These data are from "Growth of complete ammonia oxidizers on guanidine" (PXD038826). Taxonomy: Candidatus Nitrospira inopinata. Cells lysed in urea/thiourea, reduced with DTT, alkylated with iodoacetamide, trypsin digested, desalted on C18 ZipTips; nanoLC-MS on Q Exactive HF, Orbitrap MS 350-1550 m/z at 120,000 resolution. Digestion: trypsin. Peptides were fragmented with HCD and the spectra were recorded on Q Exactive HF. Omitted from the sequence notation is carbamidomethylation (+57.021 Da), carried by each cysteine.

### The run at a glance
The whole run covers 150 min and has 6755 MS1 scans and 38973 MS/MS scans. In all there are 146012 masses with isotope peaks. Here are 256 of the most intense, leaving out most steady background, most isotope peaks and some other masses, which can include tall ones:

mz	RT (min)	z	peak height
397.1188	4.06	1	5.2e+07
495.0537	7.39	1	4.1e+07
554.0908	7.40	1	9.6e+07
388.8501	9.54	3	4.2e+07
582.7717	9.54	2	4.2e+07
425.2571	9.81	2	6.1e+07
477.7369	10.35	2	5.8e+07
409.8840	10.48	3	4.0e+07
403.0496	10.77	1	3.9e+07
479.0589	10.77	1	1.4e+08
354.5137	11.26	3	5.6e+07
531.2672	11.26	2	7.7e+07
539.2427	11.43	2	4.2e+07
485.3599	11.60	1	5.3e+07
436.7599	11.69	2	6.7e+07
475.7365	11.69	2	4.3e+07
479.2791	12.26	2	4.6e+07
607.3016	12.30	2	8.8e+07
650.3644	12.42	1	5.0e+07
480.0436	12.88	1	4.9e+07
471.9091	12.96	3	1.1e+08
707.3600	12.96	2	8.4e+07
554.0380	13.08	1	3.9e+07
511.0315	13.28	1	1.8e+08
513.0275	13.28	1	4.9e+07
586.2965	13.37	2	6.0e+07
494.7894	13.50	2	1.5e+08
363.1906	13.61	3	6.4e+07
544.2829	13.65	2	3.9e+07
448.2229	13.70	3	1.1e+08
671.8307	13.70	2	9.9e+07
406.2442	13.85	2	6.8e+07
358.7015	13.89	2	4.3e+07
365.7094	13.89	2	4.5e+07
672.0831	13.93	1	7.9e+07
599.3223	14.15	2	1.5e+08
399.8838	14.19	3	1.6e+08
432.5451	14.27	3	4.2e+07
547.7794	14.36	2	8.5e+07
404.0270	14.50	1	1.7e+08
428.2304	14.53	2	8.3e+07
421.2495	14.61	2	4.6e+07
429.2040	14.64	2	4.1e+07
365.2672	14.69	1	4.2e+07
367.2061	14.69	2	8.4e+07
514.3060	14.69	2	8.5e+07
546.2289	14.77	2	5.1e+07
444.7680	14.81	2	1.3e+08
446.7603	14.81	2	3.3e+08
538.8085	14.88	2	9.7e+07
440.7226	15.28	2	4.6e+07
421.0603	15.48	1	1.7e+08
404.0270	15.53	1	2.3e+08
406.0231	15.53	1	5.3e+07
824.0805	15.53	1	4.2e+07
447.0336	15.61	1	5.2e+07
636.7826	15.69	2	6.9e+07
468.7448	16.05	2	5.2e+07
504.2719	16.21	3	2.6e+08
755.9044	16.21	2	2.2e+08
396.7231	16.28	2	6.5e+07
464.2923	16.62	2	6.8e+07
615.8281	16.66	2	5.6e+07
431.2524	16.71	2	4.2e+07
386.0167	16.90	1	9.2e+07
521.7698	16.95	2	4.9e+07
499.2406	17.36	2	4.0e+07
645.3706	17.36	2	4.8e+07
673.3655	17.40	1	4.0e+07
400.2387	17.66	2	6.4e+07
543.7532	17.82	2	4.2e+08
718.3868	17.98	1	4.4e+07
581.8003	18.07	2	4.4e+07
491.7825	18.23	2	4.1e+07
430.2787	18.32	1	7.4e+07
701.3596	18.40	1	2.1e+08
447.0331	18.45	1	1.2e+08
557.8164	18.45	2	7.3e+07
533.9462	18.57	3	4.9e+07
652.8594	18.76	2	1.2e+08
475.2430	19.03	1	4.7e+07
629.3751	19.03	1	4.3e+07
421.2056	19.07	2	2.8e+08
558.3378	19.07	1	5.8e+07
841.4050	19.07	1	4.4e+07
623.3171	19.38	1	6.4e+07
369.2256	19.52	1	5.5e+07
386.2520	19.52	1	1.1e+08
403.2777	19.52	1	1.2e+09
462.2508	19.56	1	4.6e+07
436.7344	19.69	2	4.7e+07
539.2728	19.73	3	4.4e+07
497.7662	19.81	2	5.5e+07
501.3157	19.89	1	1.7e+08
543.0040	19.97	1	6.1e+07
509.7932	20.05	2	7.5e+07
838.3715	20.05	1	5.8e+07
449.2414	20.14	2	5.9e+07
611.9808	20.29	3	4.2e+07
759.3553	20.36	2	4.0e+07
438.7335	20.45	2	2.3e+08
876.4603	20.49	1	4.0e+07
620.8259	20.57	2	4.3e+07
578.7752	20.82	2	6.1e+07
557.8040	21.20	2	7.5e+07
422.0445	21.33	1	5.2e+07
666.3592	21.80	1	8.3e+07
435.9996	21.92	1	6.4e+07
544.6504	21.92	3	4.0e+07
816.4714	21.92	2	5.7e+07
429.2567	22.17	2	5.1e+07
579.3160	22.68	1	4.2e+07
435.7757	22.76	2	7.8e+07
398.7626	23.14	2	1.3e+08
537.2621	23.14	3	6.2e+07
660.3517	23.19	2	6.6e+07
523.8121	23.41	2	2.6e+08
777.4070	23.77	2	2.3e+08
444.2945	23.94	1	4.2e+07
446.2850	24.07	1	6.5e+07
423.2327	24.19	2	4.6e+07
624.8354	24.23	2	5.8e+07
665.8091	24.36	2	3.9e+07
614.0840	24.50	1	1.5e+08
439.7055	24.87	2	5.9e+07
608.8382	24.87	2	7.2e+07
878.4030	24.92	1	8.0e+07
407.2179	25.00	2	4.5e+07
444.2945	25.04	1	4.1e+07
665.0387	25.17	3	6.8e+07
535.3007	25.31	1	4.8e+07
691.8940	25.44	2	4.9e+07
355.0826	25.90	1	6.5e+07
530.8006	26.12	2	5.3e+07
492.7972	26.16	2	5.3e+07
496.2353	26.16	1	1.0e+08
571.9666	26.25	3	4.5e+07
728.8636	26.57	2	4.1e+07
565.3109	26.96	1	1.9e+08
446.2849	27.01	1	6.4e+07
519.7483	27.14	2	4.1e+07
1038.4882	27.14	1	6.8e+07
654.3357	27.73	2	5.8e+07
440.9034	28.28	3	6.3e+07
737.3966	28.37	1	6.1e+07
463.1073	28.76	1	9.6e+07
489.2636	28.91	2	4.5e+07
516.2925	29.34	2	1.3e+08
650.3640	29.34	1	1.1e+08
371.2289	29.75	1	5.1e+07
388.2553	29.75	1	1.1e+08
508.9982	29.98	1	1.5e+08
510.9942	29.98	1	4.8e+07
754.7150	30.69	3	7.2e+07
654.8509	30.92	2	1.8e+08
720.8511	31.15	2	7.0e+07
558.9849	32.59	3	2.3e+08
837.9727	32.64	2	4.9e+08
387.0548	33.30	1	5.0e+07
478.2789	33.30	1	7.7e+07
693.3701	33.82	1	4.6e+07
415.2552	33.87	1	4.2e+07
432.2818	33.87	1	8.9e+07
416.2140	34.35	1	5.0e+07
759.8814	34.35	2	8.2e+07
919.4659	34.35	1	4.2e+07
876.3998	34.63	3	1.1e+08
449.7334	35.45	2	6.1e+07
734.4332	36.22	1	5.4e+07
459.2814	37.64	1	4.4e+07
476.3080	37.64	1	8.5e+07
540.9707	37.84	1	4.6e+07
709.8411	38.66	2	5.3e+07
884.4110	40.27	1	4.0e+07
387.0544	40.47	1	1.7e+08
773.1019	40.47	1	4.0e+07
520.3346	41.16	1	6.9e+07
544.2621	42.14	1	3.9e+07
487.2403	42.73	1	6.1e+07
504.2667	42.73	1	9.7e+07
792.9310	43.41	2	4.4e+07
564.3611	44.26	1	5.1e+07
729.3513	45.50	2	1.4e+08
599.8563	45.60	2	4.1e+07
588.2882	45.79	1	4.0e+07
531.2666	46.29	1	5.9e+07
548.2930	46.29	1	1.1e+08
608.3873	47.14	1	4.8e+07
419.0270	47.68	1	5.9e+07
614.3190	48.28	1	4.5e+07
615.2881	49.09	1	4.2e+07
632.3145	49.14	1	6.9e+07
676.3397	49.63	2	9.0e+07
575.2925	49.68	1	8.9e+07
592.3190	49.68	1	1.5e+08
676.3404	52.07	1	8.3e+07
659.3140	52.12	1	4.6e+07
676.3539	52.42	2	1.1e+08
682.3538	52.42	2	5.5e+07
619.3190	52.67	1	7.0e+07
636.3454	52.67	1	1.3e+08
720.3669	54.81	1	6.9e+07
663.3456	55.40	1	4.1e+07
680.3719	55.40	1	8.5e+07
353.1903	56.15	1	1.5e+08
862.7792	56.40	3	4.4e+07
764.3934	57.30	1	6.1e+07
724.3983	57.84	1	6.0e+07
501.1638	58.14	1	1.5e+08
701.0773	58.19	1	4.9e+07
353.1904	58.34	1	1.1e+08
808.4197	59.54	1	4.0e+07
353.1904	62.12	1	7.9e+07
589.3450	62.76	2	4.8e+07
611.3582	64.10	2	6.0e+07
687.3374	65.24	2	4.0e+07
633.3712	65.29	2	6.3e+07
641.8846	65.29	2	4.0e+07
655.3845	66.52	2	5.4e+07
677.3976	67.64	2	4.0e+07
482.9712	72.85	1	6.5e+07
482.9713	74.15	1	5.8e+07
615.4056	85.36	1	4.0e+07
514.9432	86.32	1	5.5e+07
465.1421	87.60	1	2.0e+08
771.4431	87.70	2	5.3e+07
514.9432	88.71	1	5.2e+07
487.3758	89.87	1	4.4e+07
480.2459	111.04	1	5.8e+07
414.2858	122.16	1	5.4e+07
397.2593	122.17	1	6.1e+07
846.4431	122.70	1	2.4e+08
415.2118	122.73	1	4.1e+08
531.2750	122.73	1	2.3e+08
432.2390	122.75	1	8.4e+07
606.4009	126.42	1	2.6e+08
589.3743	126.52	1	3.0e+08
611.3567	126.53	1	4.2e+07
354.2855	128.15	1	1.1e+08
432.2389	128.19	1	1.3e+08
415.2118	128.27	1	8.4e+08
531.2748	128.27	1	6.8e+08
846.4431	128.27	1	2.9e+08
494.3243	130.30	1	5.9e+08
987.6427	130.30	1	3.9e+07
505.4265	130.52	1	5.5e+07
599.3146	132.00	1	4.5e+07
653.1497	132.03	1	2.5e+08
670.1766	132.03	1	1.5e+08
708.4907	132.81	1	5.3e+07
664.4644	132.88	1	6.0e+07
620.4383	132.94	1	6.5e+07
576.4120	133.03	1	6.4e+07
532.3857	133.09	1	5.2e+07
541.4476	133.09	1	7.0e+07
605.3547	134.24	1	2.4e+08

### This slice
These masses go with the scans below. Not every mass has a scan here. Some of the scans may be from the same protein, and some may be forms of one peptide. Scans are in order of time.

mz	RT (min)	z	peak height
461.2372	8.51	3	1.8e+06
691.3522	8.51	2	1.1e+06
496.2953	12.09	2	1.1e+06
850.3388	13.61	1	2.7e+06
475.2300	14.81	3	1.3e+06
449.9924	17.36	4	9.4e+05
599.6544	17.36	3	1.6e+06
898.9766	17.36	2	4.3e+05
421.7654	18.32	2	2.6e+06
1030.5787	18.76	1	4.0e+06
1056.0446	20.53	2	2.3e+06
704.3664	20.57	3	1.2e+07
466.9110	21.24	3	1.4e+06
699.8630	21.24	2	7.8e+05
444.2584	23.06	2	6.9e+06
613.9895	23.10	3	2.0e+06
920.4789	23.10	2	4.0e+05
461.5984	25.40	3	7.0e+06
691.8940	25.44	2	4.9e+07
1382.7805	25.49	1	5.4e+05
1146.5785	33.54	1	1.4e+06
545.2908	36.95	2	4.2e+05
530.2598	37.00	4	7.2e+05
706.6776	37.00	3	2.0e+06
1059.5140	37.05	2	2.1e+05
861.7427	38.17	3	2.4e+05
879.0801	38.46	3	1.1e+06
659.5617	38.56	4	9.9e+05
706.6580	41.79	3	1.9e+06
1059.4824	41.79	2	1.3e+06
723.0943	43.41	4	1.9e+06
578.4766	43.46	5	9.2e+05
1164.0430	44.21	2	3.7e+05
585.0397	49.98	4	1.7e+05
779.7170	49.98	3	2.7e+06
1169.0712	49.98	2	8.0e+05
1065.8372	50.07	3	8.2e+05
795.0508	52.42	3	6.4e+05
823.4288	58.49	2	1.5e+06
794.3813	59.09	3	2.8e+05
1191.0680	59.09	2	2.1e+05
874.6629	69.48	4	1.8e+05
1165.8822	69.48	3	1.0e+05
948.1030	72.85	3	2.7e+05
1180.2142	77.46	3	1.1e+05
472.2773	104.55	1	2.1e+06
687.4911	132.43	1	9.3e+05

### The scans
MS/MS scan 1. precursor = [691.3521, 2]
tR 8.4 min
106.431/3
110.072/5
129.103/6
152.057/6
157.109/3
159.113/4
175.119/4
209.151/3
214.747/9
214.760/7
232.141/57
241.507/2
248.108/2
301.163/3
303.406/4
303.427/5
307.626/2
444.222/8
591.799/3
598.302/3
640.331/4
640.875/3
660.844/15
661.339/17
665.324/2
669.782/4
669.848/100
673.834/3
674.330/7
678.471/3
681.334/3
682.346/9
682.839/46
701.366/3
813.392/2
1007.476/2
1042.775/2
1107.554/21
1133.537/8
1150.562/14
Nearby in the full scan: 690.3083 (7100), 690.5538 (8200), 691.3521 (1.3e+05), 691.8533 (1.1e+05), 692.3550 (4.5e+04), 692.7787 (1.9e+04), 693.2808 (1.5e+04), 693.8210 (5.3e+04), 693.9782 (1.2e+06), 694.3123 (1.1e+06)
Peptide matches: {"SVK[Carbamyl]GHETRPDGR": 0.35}
Explained peaks: y2 at 232.141; precursor-NH3++ at 682.839; b10 at 1150.562; precursor-H2O++ at 682.346; b10-NH3 at 1133.537; y4 at 444.222; imm(H) at 110.072; a2 at 159.113; y1 at 175.119; y10++ at 598.302; b6 at 681.334; y1-H2O at 157.109; y6 at 701.366; y9-NH3 at 1007.476; y7-NH3 at 813.392

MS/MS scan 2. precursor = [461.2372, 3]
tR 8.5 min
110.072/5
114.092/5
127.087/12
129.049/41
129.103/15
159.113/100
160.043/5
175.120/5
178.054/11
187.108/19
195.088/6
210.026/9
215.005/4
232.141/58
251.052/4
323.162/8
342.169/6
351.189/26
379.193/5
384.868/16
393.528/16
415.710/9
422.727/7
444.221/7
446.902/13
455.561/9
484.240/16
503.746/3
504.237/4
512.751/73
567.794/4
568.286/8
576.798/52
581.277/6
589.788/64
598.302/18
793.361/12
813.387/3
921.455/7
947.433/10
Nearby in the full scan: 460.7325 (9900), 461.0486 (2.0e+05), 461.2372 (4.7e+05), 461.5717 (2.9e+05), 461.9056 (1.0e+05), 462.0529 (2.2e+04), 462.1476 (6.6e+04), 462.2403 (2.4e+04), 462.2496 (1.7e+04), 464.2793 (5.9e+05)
Peptide matches: {"SVK[Carbamyl]GHETRPDGR": 0.85}
Explained peaks: a2 at 159.113; y9++ at 512.751; y10-NH3++ at 589.788; y2 at 232.141; y6++ at 351.189; b2 at 187.108; y10++ at 598.302; y8++ at 484.240; precursor-NH3+++ at 455.561; y7++ at 415.710; b8-NH3 at 921.455; y4 at 444.221; y9+++ at 342.169; GH internal at 195.088; y1 at 175.120; imm(H) at 110.072; y9-NH3++ at 504.237; y7-NH3 at 813.387; y9-H2O++ at 503.746

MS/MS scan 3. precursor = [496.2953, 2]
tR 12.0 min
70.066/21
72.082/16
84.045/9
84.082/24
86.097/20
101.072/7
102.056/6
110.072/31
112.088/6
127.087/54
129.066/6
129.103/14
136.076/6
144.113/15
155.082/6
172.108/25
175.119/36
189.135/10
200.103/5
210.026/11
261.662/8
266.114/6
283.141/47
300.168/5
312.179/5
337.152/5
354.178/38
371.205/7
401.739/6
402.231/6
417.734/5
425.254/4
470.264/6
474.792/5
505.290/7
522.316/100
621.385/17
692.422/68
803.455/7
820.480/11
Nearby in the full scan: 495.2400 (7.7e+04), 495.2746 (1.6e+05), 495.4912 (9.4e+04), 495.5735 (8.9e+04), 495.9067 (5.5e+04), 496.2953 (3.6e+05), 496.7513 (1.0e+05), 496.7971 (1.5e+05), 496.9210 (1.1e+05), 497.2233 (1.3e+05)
Peptide matches: {"[Carbamyl]-KQAVPLHR": 0.60, "K[Carbamyl]QAVPLHR": 0.30}
Same sequence; the site is what is uncertain.
Explained peaks for the leading candidate: y4 at 522.316; y6 at 692.422; b2-NH3 at 283.141; b3-NH3 at 354.178; y1 at 175.119; imm(H) at 110.072; b1 at 172.108; imm(K-NH3) at 84.082; imm(P) at 70.066; imm(L/I) at 86.097; y5 at 621.385; imm(V) at 72.082; a1 at 144.113; y7 at 820.480; imm(Q-NH3) at 84.045; y4++ at 261.662; y4-NH3 at 505.290; imm(Q) at 101.072; y7-NH3 at 803.455; b3 at 371.205; y7-NH3++ at 402.231; imm(R-NH3) at 112.088; b2 at 300.168; QA internal at 200.103; y2 at 312.179

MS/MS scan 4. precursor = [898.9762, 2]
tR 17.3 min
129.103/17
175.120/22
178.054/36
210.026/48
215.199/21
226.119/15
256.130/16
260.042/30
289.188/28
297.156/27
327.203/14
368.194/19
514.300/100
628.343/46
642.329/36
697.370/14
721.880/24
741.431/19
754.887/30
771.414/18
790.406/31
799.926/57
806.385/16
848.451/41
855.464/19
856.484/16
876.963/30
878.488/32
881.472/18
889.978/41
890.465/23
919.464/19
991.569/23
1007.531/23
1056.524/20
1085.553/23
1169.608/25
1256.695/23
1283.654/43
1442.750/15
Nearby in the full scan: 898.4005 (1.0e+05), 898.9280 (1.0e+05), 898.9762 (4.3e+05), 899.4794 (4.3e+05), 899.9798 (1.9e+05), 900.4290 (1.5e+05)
Peptide matches: {"TPGVGEHQLHINPQAAK": 0.99}
Explained peaks: y5 at 514.300; y15++ at 799.926; y6 at 628.343; b12 at 1283.654; y16++ at 848.451; precursor-H2O++ at 889.978; b12++ at 642.329; y8 at 878.488; b15++ at 790.406; b14++ at 754.887; y3 at 289.188; PQA internal at 297.156; b11 at 1169.608; y13++ at 721.880; y9 at 991.569; precursor-NH3++ at 890.465; y11 at 1256.695; b10 at 1056.524; b9 at 919.464; y7 at 741.431; PQAA internal at 368.194; y14++ at 771.414; y1-H2O at 129.103; b3 at 256.130; b8 at 806.385; PQ internal at 226.119; y13 at 1442.750

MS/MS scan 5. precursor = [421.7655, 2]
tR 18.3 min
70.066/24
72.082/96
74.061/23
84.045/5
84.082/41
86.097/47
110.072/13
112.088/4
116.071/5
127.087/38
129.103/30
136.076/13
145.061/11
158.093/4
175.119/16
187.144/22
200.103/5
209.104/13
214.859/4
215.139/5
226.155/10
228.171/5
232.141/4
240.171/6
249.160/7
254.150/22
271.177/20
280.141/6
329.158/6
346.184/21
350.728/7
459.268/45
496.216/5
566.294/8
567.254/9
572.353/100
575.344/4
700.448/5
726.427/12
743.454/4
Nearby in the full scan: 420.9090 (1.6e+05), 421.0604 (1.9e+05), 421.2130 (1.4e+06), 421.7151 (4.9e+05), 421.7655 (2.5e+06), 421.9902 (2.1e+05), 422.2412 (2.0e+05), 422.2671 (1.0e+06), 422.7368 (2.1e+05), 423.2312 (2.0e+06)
Peptide matches: {"VK[Carbamyl]LLNGR": 0.55, "[Carbamyl]-VKLLNGR": 0.35}
Same sequence; the site is what is uncertain.
Explained peaks for the leading candidate: y5 at 572.353; imm(V) at 72.082; imm(L/I) at 86.097; y4 at 459.268; b2-NH3 at 254.150; y3 at 346.184; b2 at 271.177; y1 at 175.119; y6-NH3 at 726.427; y3-NH3 at 329.158; b4-H2O++ at 240.171; y6 at 743.454; y1-NH3 at 158.093; imm(R-NH3) at 112.088; y2 at 232.141

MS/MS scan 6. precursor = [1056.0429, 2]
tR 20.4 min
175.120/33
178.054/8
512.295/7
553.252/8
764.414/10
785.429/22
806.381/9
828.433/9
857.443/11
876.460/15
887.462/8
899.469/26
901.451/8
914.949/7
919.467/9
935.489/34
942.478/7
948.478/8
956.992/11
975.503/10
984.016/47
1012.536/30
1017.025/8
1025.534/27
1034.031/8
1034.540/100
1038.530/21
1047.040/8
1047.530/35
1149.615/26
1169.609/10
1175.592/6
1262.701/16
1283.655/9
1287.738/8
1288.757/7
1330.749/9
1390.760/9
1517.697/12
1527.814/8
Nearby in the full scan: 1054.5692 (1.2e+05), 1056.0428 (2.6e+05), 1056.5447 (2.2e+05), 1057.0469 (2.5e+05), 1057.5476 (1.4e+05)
Peptide matches: no confident match

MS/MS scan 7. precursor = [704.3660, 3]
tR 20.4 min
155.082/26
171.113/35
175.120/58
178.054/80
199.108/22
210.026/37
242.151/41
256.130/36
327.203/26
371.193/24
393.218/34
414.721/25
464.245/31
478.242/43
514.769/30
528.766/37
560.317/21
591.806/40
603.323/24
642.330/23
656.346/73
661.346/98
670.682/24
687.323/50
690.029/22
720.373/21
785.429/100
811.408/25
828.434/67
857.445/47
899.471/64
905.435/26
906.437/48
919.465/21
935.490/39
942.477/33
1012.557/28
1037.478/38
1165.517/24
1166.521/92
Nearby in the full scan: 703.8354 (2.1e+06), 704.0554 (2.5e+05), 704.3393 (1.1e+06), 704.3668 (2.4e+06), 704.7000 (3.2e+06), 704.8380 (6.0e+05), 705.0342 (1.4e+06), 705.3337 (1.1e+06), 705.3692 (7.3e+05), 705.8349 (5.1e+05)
Peptide matches: {"TPGVGEHQLHINPQAAK[Carbamyl]DR": 0.35}
Explained peaks: y7 at 828.434; y1 at 175.120; b10++ at 528.766; b3 at 256.130; a2 at 171.113; y8 at 942.477; y7-NH3 at 811.408; y7++ at 414.721; y5 at 603.323; y18+++ at 670.682; b12++ at 642.330; b2 at 199.108; b9 at 919.465

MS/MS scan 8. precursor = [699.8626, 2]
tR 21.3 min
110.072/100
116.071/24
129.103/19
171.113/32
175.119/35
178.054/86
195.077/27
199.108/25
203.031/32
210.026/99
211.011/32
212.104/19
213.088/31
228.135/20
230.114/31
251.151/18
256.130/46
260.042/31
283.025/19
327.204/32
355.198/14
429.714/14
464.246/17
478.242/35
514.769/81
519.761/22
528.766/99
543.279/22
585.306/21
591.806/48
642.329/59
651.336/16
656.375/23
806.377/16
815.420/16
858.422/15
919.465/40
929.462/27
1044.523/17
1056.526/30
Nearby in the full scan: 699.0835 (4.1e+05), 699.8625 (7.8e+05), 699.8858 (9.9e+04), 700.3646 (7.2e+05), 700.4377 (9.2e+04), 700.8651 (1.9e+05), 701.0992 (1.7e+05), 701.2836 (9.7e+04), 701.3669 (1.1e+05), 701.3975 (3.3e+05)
Compared with scan 4, the neutral mass is about 398.23 Da lighter. The peaks in common include scan 4's b3, b8, b9, b10 and b12++. Shifted by that mass: scan 4's y5 to 116.071 (y1 here), y6 to 230.114 (y2 here), y13 to 1044.523 (y9 here).
Peptide matches: {"TPGVGEHQLHINP": 0.98}
Explained peaks: imm(H) at 110.072; b10++ at 528.766; b12++ at 642.329; y11-H2O++ at 591.806; b3 at 256.130; b9 at 919.465; a4 at 327.204; a2 at 171.113; y2-NH3 at 213.088; y2 at 230.114; b10 at 1056.526; b2 at 199.108; y1 at 116.071; b10-H2O++ at 519.761; b11++ at 585.306; a3 at 228.135; y2-H2O at 212.104; LH internal at 251.151; y9 at 1044.523; b8 at 806.377; b4 at 355.198

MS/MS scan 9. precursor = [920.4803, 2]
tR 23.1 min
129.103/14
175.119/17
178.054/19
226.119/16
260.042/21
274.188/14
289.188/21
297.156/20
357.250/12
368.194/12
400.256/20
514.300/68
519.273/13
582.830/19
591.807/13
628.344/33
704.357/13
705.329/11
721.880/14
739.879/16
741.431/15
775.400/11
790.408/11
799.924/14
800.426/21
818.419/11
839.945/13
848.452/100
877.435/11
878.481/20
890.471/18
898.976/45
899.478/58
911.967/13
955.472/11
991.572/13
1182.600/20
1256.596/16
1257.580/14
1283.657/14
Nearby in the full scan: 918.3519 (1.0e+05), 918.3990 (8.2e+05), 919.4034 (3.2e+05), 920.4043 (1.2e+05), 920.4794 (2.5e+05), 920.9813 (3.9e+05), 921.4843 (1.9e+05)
Compared with scan 4, this peptide measures about 43.01 Da heavier. Shared peaks include scan 4's y5, y6, y7, y8, y9, y13++, y15++ and y16++.
Peptide matches: {"[Carbamyl]-TPGVGEHQLHINPQAAK": 0.85}
Explained peaks: y16++ at 848.452; y5 at 514.300; y6 at 628.344; y15++ iso1 at 800.426; y3 at 289.188; PQA internal at 297.156; y8 at 878.481; y7 at 741.431; y1-H2O at 129.103; y15++ at 799.924; y13++ at 721.880; precursor-NH3++ at 911.967; y16-NH3++ at 839.945; y9 at 991.572; PQAA internal at 368.194

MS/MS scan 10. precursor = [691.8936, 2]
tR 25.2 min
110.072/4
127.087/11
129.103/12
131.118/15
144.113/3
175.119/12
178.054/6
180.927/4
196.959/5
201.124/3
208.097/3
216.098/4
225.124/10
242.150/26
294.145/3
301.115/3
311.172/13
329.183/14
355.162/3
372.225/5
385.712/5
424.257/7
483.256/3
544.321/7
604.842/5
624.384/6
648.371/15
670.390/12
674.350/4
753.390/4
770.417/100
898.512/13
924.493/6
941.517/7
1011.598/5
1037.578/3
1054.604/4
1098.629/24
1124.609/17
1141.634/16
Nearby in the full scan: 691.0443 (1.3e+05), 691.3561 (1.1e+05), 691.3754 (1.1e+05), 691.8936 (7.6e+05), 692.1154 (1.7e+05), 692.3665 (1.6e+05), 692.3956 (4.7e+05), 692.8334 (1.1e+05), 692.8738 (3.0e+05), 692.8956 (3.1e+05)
Peptide matches: {"IQSLK[Carbamyl]PEQIQR": 0.90}
Explained peaks: y6 at 770.417; b2 at 242.150; y9-NH3 at 1124.609; y9 at 1141.634; b3 at 329.183; b3-H2O at 311.172; y1 at 175.119; b2-NH3 at 225.124; y7 at 941.517; y4 at 544.321; b4-H2O at 424.257; y7-NH3 at 924.493; b10++ at 604.842; SLK[Carbamyl] internal at 372.225; y6++ at 385.712; y8 at 1054.604; QS internal at 216.098; y6-NH3 at 753.390; y8-NH3 at 1037.578; SL internal at 201.124; PEQ internal at 355.162

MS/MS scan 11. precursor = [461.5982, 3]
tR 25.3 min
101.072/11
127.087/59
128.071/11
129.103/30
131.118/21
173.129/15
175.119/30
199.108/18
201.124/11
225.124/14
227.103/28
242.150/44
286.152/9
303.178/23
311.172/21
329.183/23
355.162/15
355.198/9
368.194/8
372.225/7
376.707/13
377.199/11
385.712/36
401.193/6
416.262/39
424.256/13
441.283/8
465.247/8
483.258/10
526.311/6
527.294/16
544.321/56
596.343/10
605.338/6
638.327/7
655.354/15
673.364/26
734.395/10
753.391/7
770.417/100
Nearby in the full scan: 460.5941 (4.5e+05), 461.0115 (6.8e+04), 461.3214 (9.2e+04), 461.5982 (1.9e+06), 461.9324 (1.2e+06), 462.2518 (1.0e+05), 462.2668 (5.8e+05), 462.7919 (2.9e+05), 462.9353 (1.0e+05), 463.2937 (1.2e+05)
Same neutral mass as scan 10, in a different charge state and at about the same time. Recurring here: scan 10's b2, b3, y1, y4, y6 and y6++.
Peptide matches: {"IQSLK[Carbamyl]PEQIQR": 0.90}
Explained peaks: y6 at 770.417; y4 at 544.321; b2 at 242.150; y3 at 416.262; y6++ at 385.712; y1 at 175.119; PE internal at 227.103; y5 at 673.364; y2 at 303.178; b3 at 329.183; b3-H2O at 311.172; PE-CO internal at 199.108; y4-NH3 at 527.294; y5-H2O at 655.354; SL-CO internal at 173.129; PEQ internal at 355.162; b2-NH3 at 225.124; b4-H2O at 424.256; y6-H2O++ at 376.707; y6-NH3++ at 377.199; SL internal at 201.124; imm(Q) at 101.072; b5-NH3 at 596.343; y2-NH3 at 286.152; SLK[Carbamyl] internal at 372.225; y6-NH3 at 753.391; y4-H2O at 526.311

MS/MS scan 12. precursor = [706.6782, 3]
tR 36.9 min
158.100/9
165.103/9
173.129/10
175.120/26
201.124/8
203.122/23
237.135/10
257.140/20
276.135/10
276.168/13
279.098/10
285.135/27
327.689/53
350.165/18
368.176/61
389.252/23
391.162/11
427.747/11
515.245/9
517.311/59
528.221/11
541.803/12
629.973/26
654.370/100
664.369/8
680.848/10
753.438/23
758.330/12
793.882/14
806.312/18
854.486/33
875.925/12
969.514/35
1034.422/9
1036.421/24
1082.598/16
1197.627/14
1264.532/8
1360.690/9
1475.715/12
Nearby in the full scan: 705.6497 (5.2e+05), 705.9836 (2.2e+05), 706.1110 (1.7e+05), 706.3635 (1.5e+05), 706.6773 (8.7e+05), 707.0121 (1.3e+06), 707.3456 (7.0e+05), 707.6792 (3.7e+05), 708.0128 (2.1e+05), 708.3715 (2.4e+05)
Peptide matches: {"MVHFQDYDLDTVHQITR": 0.99}
Explained peaks: y5 at 654.370; b3 at 368.176; y4 at 517.311; y5++ at 327.689; y8 at 969.514; y7 at 854.486; HF internal at 285.135; y15+++ at 629.973; y1 at 175.120; b8 at 1036.421; y6 at 753.438; y3 at 389.252; a2 at 203.122; HF-CO internal at 257.140; b3-H2O at 350.165; y9 at 1082.598; y10 at 1197.627; y13-NH3++ at 793.882; y2 at 276.168; y12 at 1475.715; y9++ at 541.803; y14++ at 875.925; b6 at 758.330; y7++ at 427.747; HFQD internal at 528.221; FQD internal at 391.162; VH internal at 237.135; TV-CO internal at 173.129; y11++ at 680.848; DY internal at 279.098; FQ internal at 276.135; b4 at 515.245; y11 at 1360.690; b10 at 1264.532; TV internal at 201.124

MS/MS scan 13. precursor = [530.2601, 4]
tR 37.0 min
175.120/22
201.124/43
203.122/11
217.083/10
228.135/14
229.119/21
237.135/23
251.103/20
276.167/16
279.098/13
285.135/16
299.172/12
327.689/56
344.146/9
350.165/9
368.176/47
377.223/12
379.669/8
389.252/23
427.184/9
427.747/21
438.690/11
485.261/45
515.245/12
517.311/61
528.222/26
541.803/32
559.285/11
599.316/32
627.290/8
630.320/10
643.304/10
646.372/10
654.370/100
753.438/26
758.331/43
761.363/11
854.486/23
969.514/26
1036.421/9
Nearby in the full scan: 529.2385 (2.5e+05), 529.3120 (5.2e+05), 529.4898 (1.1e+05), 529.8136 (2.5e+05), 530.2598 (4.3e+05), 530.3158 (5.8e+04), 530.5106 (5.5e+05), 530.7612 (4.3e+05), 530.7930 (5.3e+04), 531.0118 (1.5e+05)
Same neutral mass as scan 12, at another charge and at about the same time. Recurring here: that scan's y4, y5, y5++, y6, y7, y7++, y8 and y9++.
Peptide matches: {"MVHFQDYDLDTVHQITR": 0.99}
Explained peaks: y5 at 654.370; y4 at 517.311; y5++ at 327.689; b3 at 368.176; y8++ at 485.261; b6 at 758.331; TV internal at 201.124; y10++ at 599.316; y9++ at 541.803; y8 at 969.514; y6 at 753.438; HFQD internal at 528.222; y3 at 389.252; y7 at 854.486; VH internal at 237.135; y1 at 175.120; y7++ at 427.747; DL internal at 229.119; DY-CO internal at 251.103; HF internal at 285.135; y2 at 276.167; DY internal at 279.098; b4 at 515.245; y6++ at 377.223; a2 at 203.122; DT internal at 217.083; b5 at 643.304; b8 at 1036.421; DLD internal at 344.146; b3-H2O at 350.165; b6++ at 379.669

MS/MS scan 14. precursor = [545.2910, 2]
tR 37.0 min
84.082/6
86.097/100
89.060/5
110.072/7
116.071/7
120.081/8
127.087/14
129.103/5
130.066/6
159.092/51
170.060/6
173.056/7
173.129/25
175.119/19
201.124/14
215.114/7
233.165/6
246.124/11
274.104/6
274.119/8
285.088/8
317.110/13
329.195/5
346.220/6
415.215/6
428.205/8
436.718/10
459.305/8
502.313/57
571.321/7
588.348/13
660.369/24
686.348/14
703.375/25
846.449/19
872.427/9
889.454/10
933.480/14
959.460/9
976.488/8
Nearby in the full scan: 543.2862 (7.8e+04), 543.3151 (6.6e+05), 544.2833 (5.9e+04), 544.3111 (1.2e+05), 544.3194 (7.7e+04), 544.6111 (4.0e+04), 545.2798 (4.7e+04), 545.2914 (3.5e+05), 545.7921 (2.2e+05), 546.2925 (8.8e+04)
Peptide matches: {"LSWDEIK[Carbamyl]R": 0.90}
Explained peaks: imm(L/I) at 86.097; imm(W) at 159.092; a2 at 173.129; y5 at 703.375; y1 at 175.119; y5-NH3 at 686.348; b2 at 201.124; y4 at 588.348; SW-CO internal at 246.124; y6-NH3++ at 436.718; y6 at 889.454; y7-NH3 at 959.460; y6-NH3 at 872.427; y3 at 459.305; SW internal at 274.119; y7 at 976.488; y4-NH3 at 571.321; y2 at 346.220; y2-NH3 at 329.195

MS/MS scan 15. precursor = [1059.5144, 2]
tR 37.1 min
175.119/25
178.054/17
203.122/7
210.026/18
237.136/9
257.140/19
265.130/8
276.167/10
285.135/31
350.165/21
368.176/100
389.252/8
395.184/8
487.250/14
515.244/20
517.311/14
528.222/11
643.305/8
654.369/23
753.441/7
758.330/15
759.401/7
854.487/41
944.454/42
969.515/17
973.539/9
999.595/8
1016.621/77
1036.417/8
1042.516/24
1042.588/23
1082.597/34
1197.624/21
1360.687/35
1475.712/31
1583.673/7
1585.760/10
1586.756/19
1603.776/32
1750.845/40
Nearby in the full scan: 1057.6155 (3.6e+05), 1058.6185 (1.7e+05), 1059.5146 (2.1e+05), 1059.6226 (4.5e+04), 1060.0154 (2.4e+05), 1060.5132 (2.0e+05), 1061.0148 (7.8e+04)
Same neutral mass as scan 12, at another charge and at about the same time. Shared peaks include that scan's y5, y6, y7, y8, y9, y10, y11 and y12.
Peptide matches: {"MVHFQDYDLDTVHQITR": 0.99}
Explained peaks: b3 at 368.176; y15++ at 944.454; y7 at 854.487; y14 at 1750.845; y11 at 1360.687; y9 at 1082.597; y13 at 1603.776; y12 at 1475.712; HF internal at 285.135; y1 at 175.119; y5 at 654.369; b3-H2O at 350.165; y10 at 1197.624; b4 at 515.244; y13-NH3 at 1586.756; HF-CO internal at 257.140; y8 at 969.515; b6 at 758.330; y4 at 517.311; a4 at 487.250; HFQD internal at 528.222; y13-H2O at 1585.760; y2 at 276.167; VH internal at 237.136; b5 at 643.305; b8 at 1036.417; y3 at 389.252; a2 at 203.122; y6 at 753.441

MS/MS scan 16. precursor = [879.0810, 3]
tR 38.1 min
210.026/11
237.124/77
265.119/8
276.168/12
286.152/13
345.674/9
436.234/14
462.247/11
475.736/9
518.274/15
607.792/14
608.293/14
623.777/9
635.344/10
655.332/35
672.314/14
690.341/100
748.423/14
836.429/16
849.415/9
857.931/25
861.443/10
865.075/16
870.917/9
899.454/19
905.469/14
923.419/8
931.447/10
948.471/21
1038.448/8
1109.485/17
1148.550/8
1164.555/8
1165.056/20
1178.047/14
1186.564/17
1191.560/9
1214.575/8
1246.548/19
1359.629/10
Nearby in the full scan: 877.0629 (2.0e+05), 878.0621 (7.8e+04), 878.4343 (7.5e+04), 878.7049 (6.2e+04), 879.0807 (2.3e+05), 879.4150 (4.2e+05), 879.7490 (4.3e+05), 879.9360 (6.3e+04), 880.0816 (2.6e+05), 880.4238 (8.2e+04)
Peptide matches: {"TYPRHPFWEETNESK[Carbamyl]PMWTR": 0.90}
Explained peaks: y5 at 690.341; a2 at 237.124; b5 at 655.332; y7 at 948.471; b7 at 899.454; b4 at 518.274; b9++ iso1 at 608.293; b9++ at 607.792; b10++ at 672.314; y2 at 276.168; y3 at 462.247; y6 at 861.443; y7-NH3 at 931.447; PRHPF internal at 635.344; y5++ at 345.674; y9 at 1191.560; b2 at 265.119; b9 at 1214.575

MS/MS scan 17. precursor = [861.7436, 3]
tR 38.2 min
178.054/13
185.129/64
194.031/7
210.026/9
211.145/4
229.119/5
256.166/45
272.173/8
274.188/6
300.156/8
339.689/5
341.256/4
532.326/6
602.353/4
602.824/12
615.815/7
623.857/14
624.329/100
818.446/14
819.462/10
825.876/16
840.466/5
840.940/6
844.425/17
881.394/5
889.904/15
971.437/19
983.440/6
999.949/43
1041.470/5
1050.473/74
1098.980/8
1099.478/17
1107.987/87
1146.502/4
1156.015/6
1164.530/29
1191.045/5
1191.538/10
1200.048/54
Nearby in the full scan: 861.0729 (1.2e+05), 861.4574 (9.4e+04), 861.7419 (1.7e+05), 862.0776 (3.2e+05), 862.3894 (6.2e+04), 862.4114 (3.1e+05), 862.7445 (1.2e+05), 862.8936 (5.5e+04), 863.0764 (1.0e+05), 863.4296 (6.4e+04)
Peptide matches: {"AIAIDTGYQSNFRYGCQQSFTR": 0.90}
Explained peaks: y18++ at 1107.987; y17++ at 1050.473; b2 at 185.129; y20++ at 1200.048; b3 at 256.166; y16++ at 999.949; y19++ at 1164.530; y15++ at 971.437; y18-NH3++ at 1099.478; y13++ at 825.876; y14++ at 889.904; y20-NH3++ at 1191.538; y18-H2O++ at 1098.980; AID internal at 300.156; y8 at 983.440; y19-NH3++ at 1156.015; y20-H2O++ at 1191.045; y17-H2O++ at 1041.470; y14-NH3++ at 881.394; ID internal at 229.119; y9 at 1146.502

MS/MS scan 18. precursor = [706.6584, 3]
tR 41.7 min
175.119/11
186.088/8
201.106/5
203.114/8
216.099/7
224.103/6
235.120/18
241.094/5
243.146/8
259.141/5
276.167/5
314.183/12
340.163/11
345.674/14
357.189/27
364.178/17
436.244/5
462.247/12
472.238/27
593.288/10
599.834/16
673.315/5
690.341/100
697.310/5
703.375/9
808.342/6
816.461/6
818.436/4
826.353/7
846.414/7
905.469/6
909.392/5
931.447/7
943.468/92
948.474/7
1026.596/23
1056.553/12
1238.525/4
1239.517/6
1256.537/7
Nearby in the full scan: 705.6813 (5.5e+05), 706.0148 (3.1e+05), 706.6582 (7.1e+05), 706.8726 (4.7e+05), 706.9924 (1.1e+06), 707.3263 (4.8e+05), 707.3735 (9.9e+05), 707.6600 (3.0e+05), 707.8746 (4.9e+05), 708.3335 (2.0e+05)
Compared with scan 16, the neutral mass is about 517.27 Da lighter. Shared peaks include scan 16's y2, y3, y5, y5++ and y7. Shifted by that mass: that scan's b9 to 697.310 (b5 here).
Peptide matches: {"HPFWEETNESK[Carbamyl]PMWTR": 0.80}
Explained peaks: y5 at 690.341; b2 at 235.120; b3-H2O at 364.178; y5++ at 345.674; y3 at 462.247; y1 at 175.119; y4 at 593.288; y7 at 948.474; TN internal at 216.099; b6 at 826.353; y7-NH3 at 931.447; b10-H2O at 1239.517; b6-H2O at 808.342; y2 at 276.167; b5 at 697.310; b7-H2O at 909.392; y5-NH3 at 673.315; y2-NH3 at 259.141

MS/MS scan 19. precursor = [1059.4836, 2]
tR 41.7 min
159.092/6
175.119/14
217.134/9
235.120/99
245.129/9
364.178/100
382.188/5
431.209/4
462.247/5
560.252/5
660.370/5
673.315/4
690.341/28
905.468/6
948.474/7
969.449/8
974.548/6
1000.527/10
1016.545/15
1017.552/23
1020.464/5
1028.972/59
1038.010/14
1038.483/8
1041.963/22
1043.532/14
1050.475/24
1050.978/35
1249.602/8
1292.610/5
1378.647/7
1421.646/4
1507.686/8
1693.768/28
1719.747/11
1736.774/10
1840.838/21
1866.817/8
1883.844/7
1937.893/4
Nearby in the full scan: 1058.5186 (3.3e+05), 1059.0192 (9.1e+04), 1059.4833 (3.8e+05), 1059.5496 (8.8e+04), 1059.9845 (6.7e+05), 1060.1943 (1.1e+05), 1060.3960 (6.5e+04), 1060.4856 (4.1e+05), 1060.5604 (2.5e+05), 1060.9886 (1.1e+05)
Peptide matches: unidentified

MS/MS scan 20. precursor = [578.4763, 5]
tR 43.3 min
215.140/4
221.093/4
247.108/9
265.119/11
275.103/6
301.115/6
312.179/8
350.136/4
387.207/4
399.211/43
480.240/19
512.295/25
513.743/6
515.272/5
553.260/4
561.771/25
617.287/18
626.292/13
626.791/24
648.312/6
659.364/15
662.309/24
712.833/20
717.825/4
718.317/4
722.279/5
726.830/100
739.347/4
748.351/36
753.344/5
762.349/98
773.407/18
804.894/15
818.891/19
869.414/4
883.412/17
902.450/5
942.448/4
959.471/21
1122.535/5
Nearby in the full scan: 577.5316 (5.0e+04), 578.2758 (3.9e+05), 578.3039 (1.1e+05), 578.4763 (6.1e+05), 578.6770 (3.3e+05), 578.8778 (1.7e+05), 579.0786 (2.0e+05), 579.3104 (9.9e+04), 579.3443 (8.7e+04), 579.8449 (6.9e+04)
Peptide matches: {"SGRYENYRPEAEAIEYGENFISHR via the M+1 peak": 0.99}
Explained peaks: b12++ at 726.830; b13++ at 762.349; y3 at 399.211; y9++ at 561.771; y4 at 512.295; b10++ at 626.791; b11++ at 662.309; y8 at 959.471; b14++ at 818.891; y8++ at 480.240; y10-H2O++ at 617.287; y6 at 773.407; b15++ at 883.412; y5 at 659.364; y10++ at 626.292; y2 at 312.179; GEN internal at 301.115; b8++ at 513.743; b13-H2O++ at 753.344; y7 at 902.450; y9 at 1122.535; b12-NH3++ at 718.317; b9-H2O++ at 553.260; EYG internal at 350.136; YG internal at 221.093; b12-H2O++ at 717.825; y6++ at 387.207; y8-NH3 at 942.448

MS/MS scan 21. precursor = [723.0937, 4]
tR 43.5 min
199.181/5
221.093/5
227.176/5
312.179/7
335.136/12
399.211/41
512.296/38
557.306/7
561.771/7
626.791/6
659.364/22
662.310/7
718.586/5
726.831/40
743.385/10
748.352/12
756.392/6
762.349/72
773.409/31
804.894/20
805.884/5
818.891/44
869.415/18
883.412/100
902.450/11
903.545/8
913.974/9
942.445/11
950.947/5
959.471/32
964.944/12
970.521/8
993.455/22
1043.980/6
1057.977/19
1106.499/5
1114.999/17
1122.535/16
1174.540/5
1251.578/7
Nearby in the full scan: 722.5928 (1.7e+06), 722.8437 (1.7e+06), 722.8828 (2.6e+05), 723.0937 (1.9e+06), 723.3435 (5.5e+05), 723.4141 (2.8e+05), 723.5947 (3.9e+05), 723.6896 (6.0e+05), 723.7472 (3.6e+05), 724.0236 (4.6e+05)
Peptide matches: {"SGRYENYRPEAEAIEYGENFISHR via the M+2 peak": 0.99}
Explained peaks: b15++ at 883.412; b13++ at 762.349; b14++ at 818.891; y3 at 399.211; b12++ at 726.831; y4 at 512.296; y8 at 959.471; y6 at 773.409; y5 at 659.364; b17++ at 993.455; b18++ at 1057.977; b19++ at 1114.999; y9 at 1122.535; b16++ at 964.944; y7 at 902.450; y8-NH3 at 942.445; y10 at 1251.578; y2 at 312.179; b11++ at 662.310; y9++ at 561.771; b10++ at 626.791; YG internal at 221.093; b9-NH3 at 1106.499

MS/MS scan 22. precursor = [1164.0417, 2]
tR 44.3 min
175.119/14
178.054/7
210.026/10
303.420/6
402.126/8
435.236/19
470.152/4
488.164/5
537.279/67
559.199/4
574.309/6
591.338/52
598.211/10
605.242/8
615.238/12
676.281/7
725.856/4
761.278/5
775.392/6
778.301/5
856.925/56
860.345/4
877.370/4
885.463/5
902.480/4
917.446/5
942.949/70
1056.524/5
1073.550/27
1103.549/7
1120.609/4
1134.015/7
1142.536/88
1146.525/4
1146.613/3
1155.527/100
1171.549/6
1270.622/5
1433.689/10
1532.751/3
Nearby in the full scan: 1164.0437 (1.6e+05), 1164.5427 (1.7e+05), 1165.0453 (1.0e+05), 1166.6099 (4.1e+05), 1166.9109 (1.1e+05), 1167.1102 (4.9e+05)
Peptide matches: no reliable match

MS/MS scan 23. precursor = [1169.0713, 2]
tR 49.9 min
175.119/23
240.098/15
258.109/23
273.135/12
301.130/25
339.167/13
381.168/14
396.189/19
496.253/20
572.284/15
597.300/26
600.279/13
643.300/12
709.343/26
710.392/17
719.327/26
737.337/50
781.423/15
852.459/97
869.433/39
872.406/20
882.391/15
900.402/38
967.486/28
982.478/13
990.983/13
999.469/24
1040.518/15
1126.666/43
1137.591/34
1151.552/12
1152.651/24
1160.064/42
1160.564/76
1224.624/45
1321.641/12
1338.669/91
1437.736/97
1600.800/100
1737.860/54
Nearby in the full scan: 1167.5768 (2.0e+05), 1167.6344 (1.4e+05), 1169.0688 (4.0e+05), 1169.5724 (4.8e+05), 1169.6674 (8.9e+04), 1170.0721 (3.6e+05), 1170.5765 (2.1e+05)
Peptide matches: {"EQVGWHYVNSGIDAALTGTYR": 0.99}
Explained peaks: y15 at 1600.800; y8 at 852.459; y14 at 1437.736; y13 at 1338.669; precursor-NH3++ at 1160.564; y16 at 1737.860; b6 at 737.337; y12 at 1224.624; precursor-H2O++ at 1160.064; y16++ at 869.433; b7 at 900.402; y11 at 1137.591; y9 at 967.486; b6-H2O at 719.327; a6 at 709.343; y5 at 597.300; HY internal at 301.130; b8 at 999.469; b2 at 258.109; y1 at 175.119; y4 at 496.253; a7 at 872.406; b4-H2O at 396.189; b7-H2O at 882.391; b2-H2O at 240.098; y7 at 781.423; y19++ at 1040.518; a5 at 572.284; GWH internal at 381.168; y18++ at 990.983; b3-H2O at 339.167; b5 at 600.279; y18-NH3++ at 982.478; HY-CO internal at 273.135; y13-NH3 at 1321.641

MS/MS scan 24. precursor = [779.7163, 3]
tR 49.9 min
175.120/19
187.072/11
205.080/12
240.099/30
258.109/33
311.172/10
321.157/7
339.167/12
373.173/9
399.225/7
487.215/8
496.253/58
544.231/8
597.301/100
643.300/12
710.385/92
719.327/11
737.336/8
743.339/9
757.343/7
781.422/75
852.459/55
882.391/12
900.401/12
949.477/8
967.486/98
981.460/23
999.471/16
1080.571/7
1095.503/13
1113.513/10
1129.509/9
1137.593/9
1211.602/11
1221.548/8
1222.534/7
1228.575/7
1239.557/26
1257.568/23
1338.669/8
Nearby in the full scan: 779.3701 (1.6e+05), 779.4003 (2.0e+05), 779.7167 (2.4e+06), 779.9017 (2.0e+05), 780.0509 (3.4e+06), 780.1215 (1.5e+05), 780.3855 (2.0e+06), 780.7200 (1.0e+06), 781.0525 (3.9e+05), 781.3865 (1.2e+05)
The same neutral mass as scan 23, at another charge and at about the same time. The peaks in common include scan 23's y1, y4, y5, y7, y8, y9, y11 and y13.
Peptide matches: {"EQVGWHYVNSGIDAALTGTYR": 0.99}
Explained peaks: y5 at 597.301; y9 at 967.486; y6 at 710.385; y7 at 781.422; y4 at 496.253; y8 at 852.459; b2 at 258.109; b2-H2O at 240.099; b11-H2O at 1239.557; b8-H2O at 981.460; b11 at 1257.568; y1 at 175.120; b8 at 999.471; b9-H2O at 1095.503; b3-H2O at 339.167; b7 at 900.401; b7-H2O at 882.391; DA internal at 187.072; b6-H2O at 719.327; b9 at 1113.513; SGID internal at 373.173; y11 at 1137.593; b13++ at 743.339; y13 at 1338.669; y9-H2O at 949.477; GWHY internal at 544.231; b6 at 737.336; y10 at 1080.571; y2-NH3 at 321.157

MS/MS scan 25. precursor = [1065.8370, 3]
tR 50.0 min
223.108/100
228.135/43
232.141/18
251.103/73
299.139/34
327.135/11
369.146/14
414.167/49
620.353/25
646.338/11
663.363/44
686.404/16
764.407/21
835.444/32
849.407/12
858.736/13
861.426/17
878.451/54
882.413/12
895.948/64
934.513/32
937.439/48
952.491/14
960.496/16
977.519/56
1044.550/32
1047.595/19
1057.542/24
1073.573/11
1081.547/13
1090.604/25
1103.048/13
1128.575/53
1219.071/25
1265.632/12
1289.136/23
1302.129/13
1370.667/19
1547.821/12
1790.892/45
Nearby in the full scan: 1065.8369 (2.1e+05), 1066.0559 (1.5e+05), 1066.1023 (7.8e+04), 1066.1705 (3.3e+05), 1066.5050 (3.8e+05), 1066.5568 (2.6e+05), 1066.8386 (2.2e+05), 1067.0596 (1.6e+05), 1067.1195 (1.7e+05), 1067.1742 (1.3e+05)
Peptide matches: {"SYYYGEEVGYWNHGDTALIVNTPK[Carbamyl]YGR": 0.40}
Explained peaks: a2 at 223.108; b2 at 251.103; y8 at 977.519; y7 at 878.451; b3 at 414.167; y5 at 663.363; YY-CO internal at 299.139; y9 at 1090.604; y6 at 764.407; y2 at 232.141; y7-NH3 at 861.426; y8-NH3 at 960.496; y19++ at 1103.048; y14 at 1547.821; y5-NH3 at 646.338; y9-NH3 at 1073.573; YY internal at 327.135

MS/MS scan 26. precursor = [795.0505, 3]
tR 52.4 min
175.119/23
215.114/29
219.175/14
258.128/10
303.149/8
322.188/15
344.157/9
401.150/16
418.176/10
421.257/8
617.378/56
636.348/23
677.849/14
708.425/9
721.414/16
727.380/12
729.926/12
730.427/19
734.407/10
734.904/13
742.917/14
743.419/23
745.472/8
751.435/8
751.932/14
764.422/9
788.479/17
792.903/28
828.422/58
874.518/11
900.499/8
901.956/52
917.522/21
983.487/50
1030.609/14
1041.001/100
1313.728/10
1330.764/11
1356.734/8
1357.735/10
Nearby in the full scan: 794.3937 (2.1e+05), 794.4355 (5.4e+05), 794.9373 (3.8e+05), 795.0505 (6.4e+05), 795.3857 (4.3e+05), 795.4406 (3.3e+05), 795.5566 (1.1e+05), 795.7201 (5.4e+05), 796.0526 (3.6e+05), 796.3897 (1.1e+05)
Peptide matches: {"MK[Carbamyl]DYFAMVYANRVDVYAQR": 0.80, "[Carbamyl]-MKDYFAMVYANRVDVYAQR": 0.05}
Same sequence; the site is what is uncertain.
Explained peaks for the leading candidate: y14++ at 828.422; y15++ at 901.956; y16++ at 983.487; y13++ at 792.903; y1 at 175.119; y5 at 636.348; b3-NH3 at 401.150; y11++ at 677.849; y12++ at 727.380; b3 at 418.176; b2 at 303.149

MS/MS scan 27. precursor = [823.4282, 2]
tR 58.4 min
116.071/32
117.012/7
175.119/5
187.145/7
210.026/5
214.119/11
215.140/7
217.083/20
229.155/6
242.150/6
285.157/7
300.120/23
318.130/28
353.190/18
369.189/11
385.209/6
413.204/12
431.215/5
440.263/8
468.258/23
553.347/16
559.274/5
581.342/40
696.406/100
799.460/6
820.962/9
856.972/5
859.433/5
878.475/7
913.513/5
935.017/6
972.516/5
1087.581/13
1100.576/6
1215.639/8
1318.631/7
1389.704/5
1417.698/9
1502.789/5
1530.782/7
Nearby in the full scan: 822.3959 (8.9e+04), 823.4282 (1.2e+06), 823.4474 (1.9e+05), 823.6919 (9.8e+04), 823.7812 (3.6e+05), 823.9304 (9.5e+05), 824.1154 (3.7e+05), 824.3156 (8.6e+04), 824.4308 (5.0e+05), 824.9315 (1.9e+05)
Peptide matches: {"TDTLQYLDPRDVIP": 0.99}
Explained peaks: y6 at 696.406; y5-H2O at 581.342; y1 at 116.071; b3 at 318.130; PRDV internal at 468.258; b3-H2O at 300.120; b2 at 217.083; y9 at 1087.581; b4-H2O at 413.204; DPR internal at 369.189; b12 at 1417.698; y10 at 1215.639; b11 at 1318.631; b13 at 1530.782; TL-CO internal at 187.145; TL internal at 215.140; LQ internal at 242.150; y2 at 229.155; b4 at 431.215; b5 at 559.274; a13 at 1502.789; a12 at 1389.704

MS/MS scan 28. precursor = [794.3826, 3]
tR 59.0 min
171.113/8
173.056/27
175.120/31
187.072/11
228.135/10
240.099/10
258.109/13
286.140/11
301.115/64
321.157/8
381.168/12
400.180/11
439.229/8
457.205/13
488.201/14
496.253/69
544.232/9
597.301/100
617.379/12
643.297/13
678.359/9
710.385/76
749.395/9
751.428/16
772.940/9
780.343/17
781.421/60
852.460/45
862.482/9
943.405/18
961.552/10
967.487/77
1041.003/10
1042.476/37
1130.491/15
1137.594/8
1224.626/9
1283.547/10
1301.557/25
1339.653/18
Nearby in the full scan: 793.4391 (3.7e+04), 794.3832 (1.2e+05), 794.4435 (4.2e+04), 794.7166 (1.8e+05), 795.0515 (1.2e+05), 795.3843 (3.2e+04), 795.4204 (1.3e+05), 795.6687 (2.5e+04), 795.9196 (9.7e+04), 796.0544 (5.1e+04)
Peptide matches: unidentified

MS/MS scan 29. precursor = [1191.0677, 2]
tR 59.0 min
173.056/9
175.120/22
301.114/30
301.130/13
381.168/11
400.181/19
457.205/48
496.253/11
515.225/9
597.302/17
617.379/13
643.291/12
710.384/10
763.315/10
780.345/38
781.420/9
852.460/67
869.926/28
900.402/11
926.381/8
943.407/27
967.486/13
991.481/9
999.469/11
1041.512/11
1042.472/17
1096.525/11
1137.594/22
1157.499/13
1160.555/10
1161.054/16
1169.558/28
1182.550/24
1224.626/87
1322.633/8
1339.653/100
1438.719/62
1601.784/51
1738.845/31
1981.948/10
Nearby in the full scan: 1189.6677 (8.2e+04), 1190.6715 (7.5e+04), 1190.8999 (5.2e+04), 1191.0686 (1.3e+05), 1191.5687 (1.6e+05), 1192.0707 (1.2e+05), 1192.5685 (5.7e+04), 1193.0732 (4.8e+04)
Peptide matches: no reliable match

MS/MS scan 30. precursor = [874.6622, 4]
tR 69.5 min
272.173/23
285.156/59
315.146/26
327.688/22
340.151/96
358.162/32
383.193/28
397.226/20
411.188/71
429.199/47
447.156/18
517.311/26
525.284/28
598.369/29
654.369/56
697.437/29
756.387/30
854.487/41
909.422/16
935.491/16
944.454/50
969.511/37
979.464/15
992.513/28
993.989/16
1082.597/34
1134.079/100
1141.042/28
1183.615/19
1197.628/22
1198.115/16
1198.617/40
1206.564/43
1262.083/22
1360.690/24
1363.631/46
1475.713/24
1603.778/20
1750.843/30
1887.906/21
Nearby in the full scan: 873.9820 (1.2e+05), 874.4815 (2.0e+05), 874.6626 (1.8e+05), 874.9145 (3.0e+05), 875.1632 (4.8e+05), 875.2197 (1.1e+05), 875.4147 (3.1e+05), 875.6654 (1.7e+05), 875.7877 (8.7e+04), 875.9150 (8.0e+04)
Against scan 15, this peptide measures about 1377.61 Da heavier. Shared peaks include that scan's y8, y9, y10, y11, y12, y13, y14 and y15++.
Peptide matches: {"EIDAMPIWQMYMVHFQDYDLDTVHQITR": 0.99}
Explained peaks: b3-H2O at 340.151; b4-H2O at 411.188; y5 at 654.369; y15++ at 944.454; b4 at 429.199; y21++ at 1363.631; y19++ at 1206.564; y7 at 854.487; y8 at 969.511; y9 at 1082.597; b3 at 358.162; y14 at 1750.843; y18++ at 1141.042; PIWQ internal at 525.284; WQ internal at 315.146; y4 at 517.311; y11 at 1360.690; y12 at 1475.713; y20-NH3++ at 1262.083; y10 at 1197.628; y5++ at 327.688; y15 at 1887.906; y13 at 1603.778; PIW internal at 397.226; y16++ at 993.989; y21+++ at 909.422; y23+++ at 979.464

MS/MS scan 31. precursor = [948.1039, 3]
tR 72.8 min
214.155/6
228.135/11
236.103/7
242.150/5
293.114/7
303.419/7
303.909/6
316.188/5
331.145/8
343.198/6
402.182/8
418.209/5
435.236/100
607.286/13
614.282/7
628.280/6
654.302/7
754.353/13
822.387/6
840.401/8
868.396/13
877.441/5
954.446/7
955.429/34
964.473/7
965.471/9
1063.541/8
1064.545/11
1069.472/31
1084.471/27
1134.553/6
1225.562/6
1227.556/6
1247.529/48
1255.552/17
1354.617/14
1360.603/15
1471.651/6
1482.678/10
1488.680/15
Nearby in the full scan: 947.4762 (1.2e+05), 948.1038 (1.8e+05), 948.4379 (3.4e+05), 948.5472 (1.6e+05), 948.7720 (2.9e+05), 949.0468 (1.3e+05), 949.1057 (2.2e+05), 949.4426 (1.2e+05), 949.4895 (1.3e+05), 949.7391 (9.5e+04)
Peptide matches: {"VH[Oxidation]SQWSVNDWVQIYESNFGDPYR": 0.65, "VHSQW[Oxidation]SVNDWVQIYESNFGDPYR": 0.05}
Same sequence; the site is what is uncertain.
Explained peaks for the leading candidate: y3 at 435.236; y10 at 1247.529; y8 at 955.429; b9 at 1069.472; y9 at 1084.471; b10 at 1255.552; y12 at 1488.680; b11 at 1354.617; y5 at 607.286; y6 at 754.353; y7 at 868.396; VQ internal at 228.135; b12 at 1482.678; b7 at 840.401; b8 at 954.446; b5 at 654.302; YE internal at 293.114; b7-H2O at 822.387; QI-CO internal at 214.155; y12-NH3 at 1471.651; b10++ at 628.280; a10 at 1227.556; y3-NH3 at 418.209; QI internal at 242.150

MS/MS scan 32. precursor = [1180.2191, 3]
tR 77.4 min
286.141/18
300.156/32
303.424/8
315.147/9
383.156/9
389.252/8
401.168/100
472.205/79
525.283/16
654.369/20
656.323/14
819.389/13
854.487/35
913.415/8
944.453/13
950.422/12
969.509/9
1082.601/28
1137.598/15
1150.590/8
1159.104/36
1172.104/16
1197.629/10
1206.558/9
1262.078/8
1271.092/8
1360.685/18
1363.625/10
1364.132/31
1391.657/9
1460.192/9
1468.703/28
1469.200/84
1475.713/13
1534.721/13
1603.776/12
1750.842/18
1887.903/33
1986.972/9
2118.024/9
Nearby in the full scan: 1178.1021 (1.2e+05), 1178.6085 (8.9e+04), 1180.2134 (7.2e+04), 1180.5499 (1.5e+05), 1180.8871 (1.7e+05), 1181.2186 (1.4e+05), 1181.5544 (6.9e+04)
Against scan 30, the neutral mass is about 43.02 Da heavier. The peaks in common include scan 30's y11, y12, y13, y14, y15, y15++, y19++ and y21++. Moved by the same mass: that scan's b3 to 401.168, b4 to 472.205.
Peptide matches: {"[Carbamyl]-EIDAMPIWQMYMVHFQDYDLDTVHQITR": 0.90}
Explained peaks: b3 at 401.168; y23++ iso1 at 1469.200; b4 at 472.205; y7 at 854.487; y15 at 1887.903; IDA internal at 300.156; y21++ iso1 at 1364.132; y23++ at 1468.703; y9 at 1082.601; y5 at 654.369; b2 at 286.141; y14 at 1750.842; y11 at 1360.685; PIWQ internal at 525.283; PIWQM internal at 656.323; y15++ at 944.453; y12 at 1475.713; PIWQMY internal at 819.389; y13 at 1603.776; y21++ at 1363.625; y10 at 1197.629; y17 at 2118.024; y19++ at 1206.558; b3-H2O at 383.156; WQ internal at 315.147; y16 at 1986.972; y23-NH3++ at 1460.192; y8 at 969.509; y3 at 389.252; y20-NH3++ at 1262.078

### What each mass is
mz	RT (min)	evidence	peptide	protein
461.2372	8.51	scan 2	SVK[Carbamyl]GHETRPDGR	nxrA
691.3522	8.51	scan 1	SVK[Carbamyl]GHETRPDGR (only a guess)	nxrA, if the peptide is right
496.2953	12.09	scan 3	[Carbamyl]-KQAVPLHR (site uncertain)	nxrA
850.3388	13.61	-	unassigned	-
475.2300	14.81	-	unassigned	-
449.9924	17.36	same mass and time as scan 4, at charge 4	TPGVGEHQLHINPQAAK	nxrA
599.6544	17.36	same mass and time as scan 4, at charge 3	TPGVGEHQLHINPQAAK	nxrA
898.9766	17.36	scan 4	TPGVGEHQLHINPQAAK	nxrA
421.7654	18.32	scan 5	VK[Carbamyl]LLNGR (site uncertain)	nxrA
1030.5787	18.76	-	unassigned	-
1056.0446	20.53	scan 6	unassigned	-
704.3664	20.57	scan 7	TPGVGEHQLHINPQAAK[Carbamyl]DR (only a guess)	nxrA, if the peptide is right
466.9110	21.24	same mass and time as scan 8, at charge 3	TPGVGEHQLHINP	nxrA
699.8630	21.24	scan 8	TPGVGEHQLHINP	nxrA
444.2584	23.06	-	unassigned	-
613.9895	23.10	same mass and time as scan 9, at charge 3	[Carbamyl]-TPGVGEHQLHINPQAAK	nxrA
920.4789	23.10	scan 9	[Carbamyl]-TPGVGEHQLHINPQAAK	nxrA
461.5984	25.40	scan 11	IQSLK[Carbamyl]PEQIQR	nxrA
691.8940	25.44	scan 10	IQSLK[Carbamyl]PEQIQR	nxrA
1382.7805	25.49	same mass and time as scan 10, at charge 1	IQSLK[Carbamyl]PEQIQR	nxrA
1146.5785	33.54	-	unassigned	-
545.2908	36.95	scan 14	LSWDEIK[Carbamyl]R	nxrA
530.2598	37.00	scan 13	MVHFQDYDLDTVHQITR	nxrA
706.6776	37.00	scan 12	MVHFQDYDLDTVHQITR	nxrA
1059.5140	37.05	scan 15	MVHFQDYDLDTVHQITR	nxrA
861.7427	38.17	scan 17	AIAIDTGYQSNFRYGCQQSFTR	nxrA
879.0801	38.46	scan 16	TYPRHPFWEETNESK[Carbamyl]PMWTR	nxrA
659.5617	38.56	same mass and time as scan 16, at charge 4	TYPRHPFWEETNESK[Carbamyl]PMWTR	nxrA
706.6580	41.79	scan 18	HPFWEETNESK[Carbamyl]PMWTR (uncertain)	nxrA, if the peptide is right
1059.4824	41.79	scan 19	unassigned	-
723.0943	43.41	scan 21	SGRYENYRPEAEAIEYGENFISHR via the M+2 peak	nxrA
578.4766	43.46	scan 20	SGRYENYRPEAEAIEYGENFISHR via the M+1 peak	nxrA
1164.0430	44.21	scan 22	unassigned	-
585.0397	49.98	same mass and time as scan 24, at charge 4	EQVGWHYVNSGIDAALTGTYR	nxrA
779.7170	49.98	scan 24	EQVGWHYVNSGIDAALTGTYR	nxrA
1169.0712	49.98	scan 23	EQVGWHYVNSGIDAALTGTYR	nxrA
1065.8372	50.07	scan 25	SYYYGEEVGYWNHGDTALIVNTPK[Carbamyl]YGR (only a guess)	nxrA, if the peptide is right
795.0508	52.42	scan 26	MK[Carbamyl]DYFAMVYANRVDVYAQR (site uncertain)	nxrA
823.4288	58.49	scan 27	TDTLQYLDPRDVIP	nxrA
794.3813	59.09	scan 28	unassigned	-
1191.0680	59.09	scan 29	unassigned	-
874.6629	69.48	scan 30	EIDAMPIWQMYMVHFQDYDLDTVHQITR	nxrA
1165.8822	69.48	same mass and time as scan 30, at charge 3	EIDAMPIWQMYMVHFQDYDLDTVHQITR	nxrA
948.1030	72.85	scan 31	VH[Oxidation]SQWSVNDWVQIYESNFGDPYR (uncertain)	nxrA, if the peptide is right
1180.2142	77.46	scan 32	[Carbamyl]-EIDAMPIWQMYMVHFQDYDLDTVHQITR	nxrA
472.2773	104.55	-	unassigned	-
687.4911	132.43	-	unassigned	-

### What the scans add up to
- Scans 2, 3, 4, 5, 8, 9, 10, 11, 12, 13, 14, 15, 16, 17, 20, 21, 23, 24, 26, 27, 30 and 32: 15 peptides of Nitrite oxidoreductase, alpha subunit (nxrA, A0A0S4KRS1, Candidatus Nitrospira). These scans cover residues 390-403, 418-428, 440-503, 754-772, 801-844, 888-895, 945-961 and 1025-1058 of its 1145 residues. Scans 1, 7, 18, 25 and 31 may belong here too.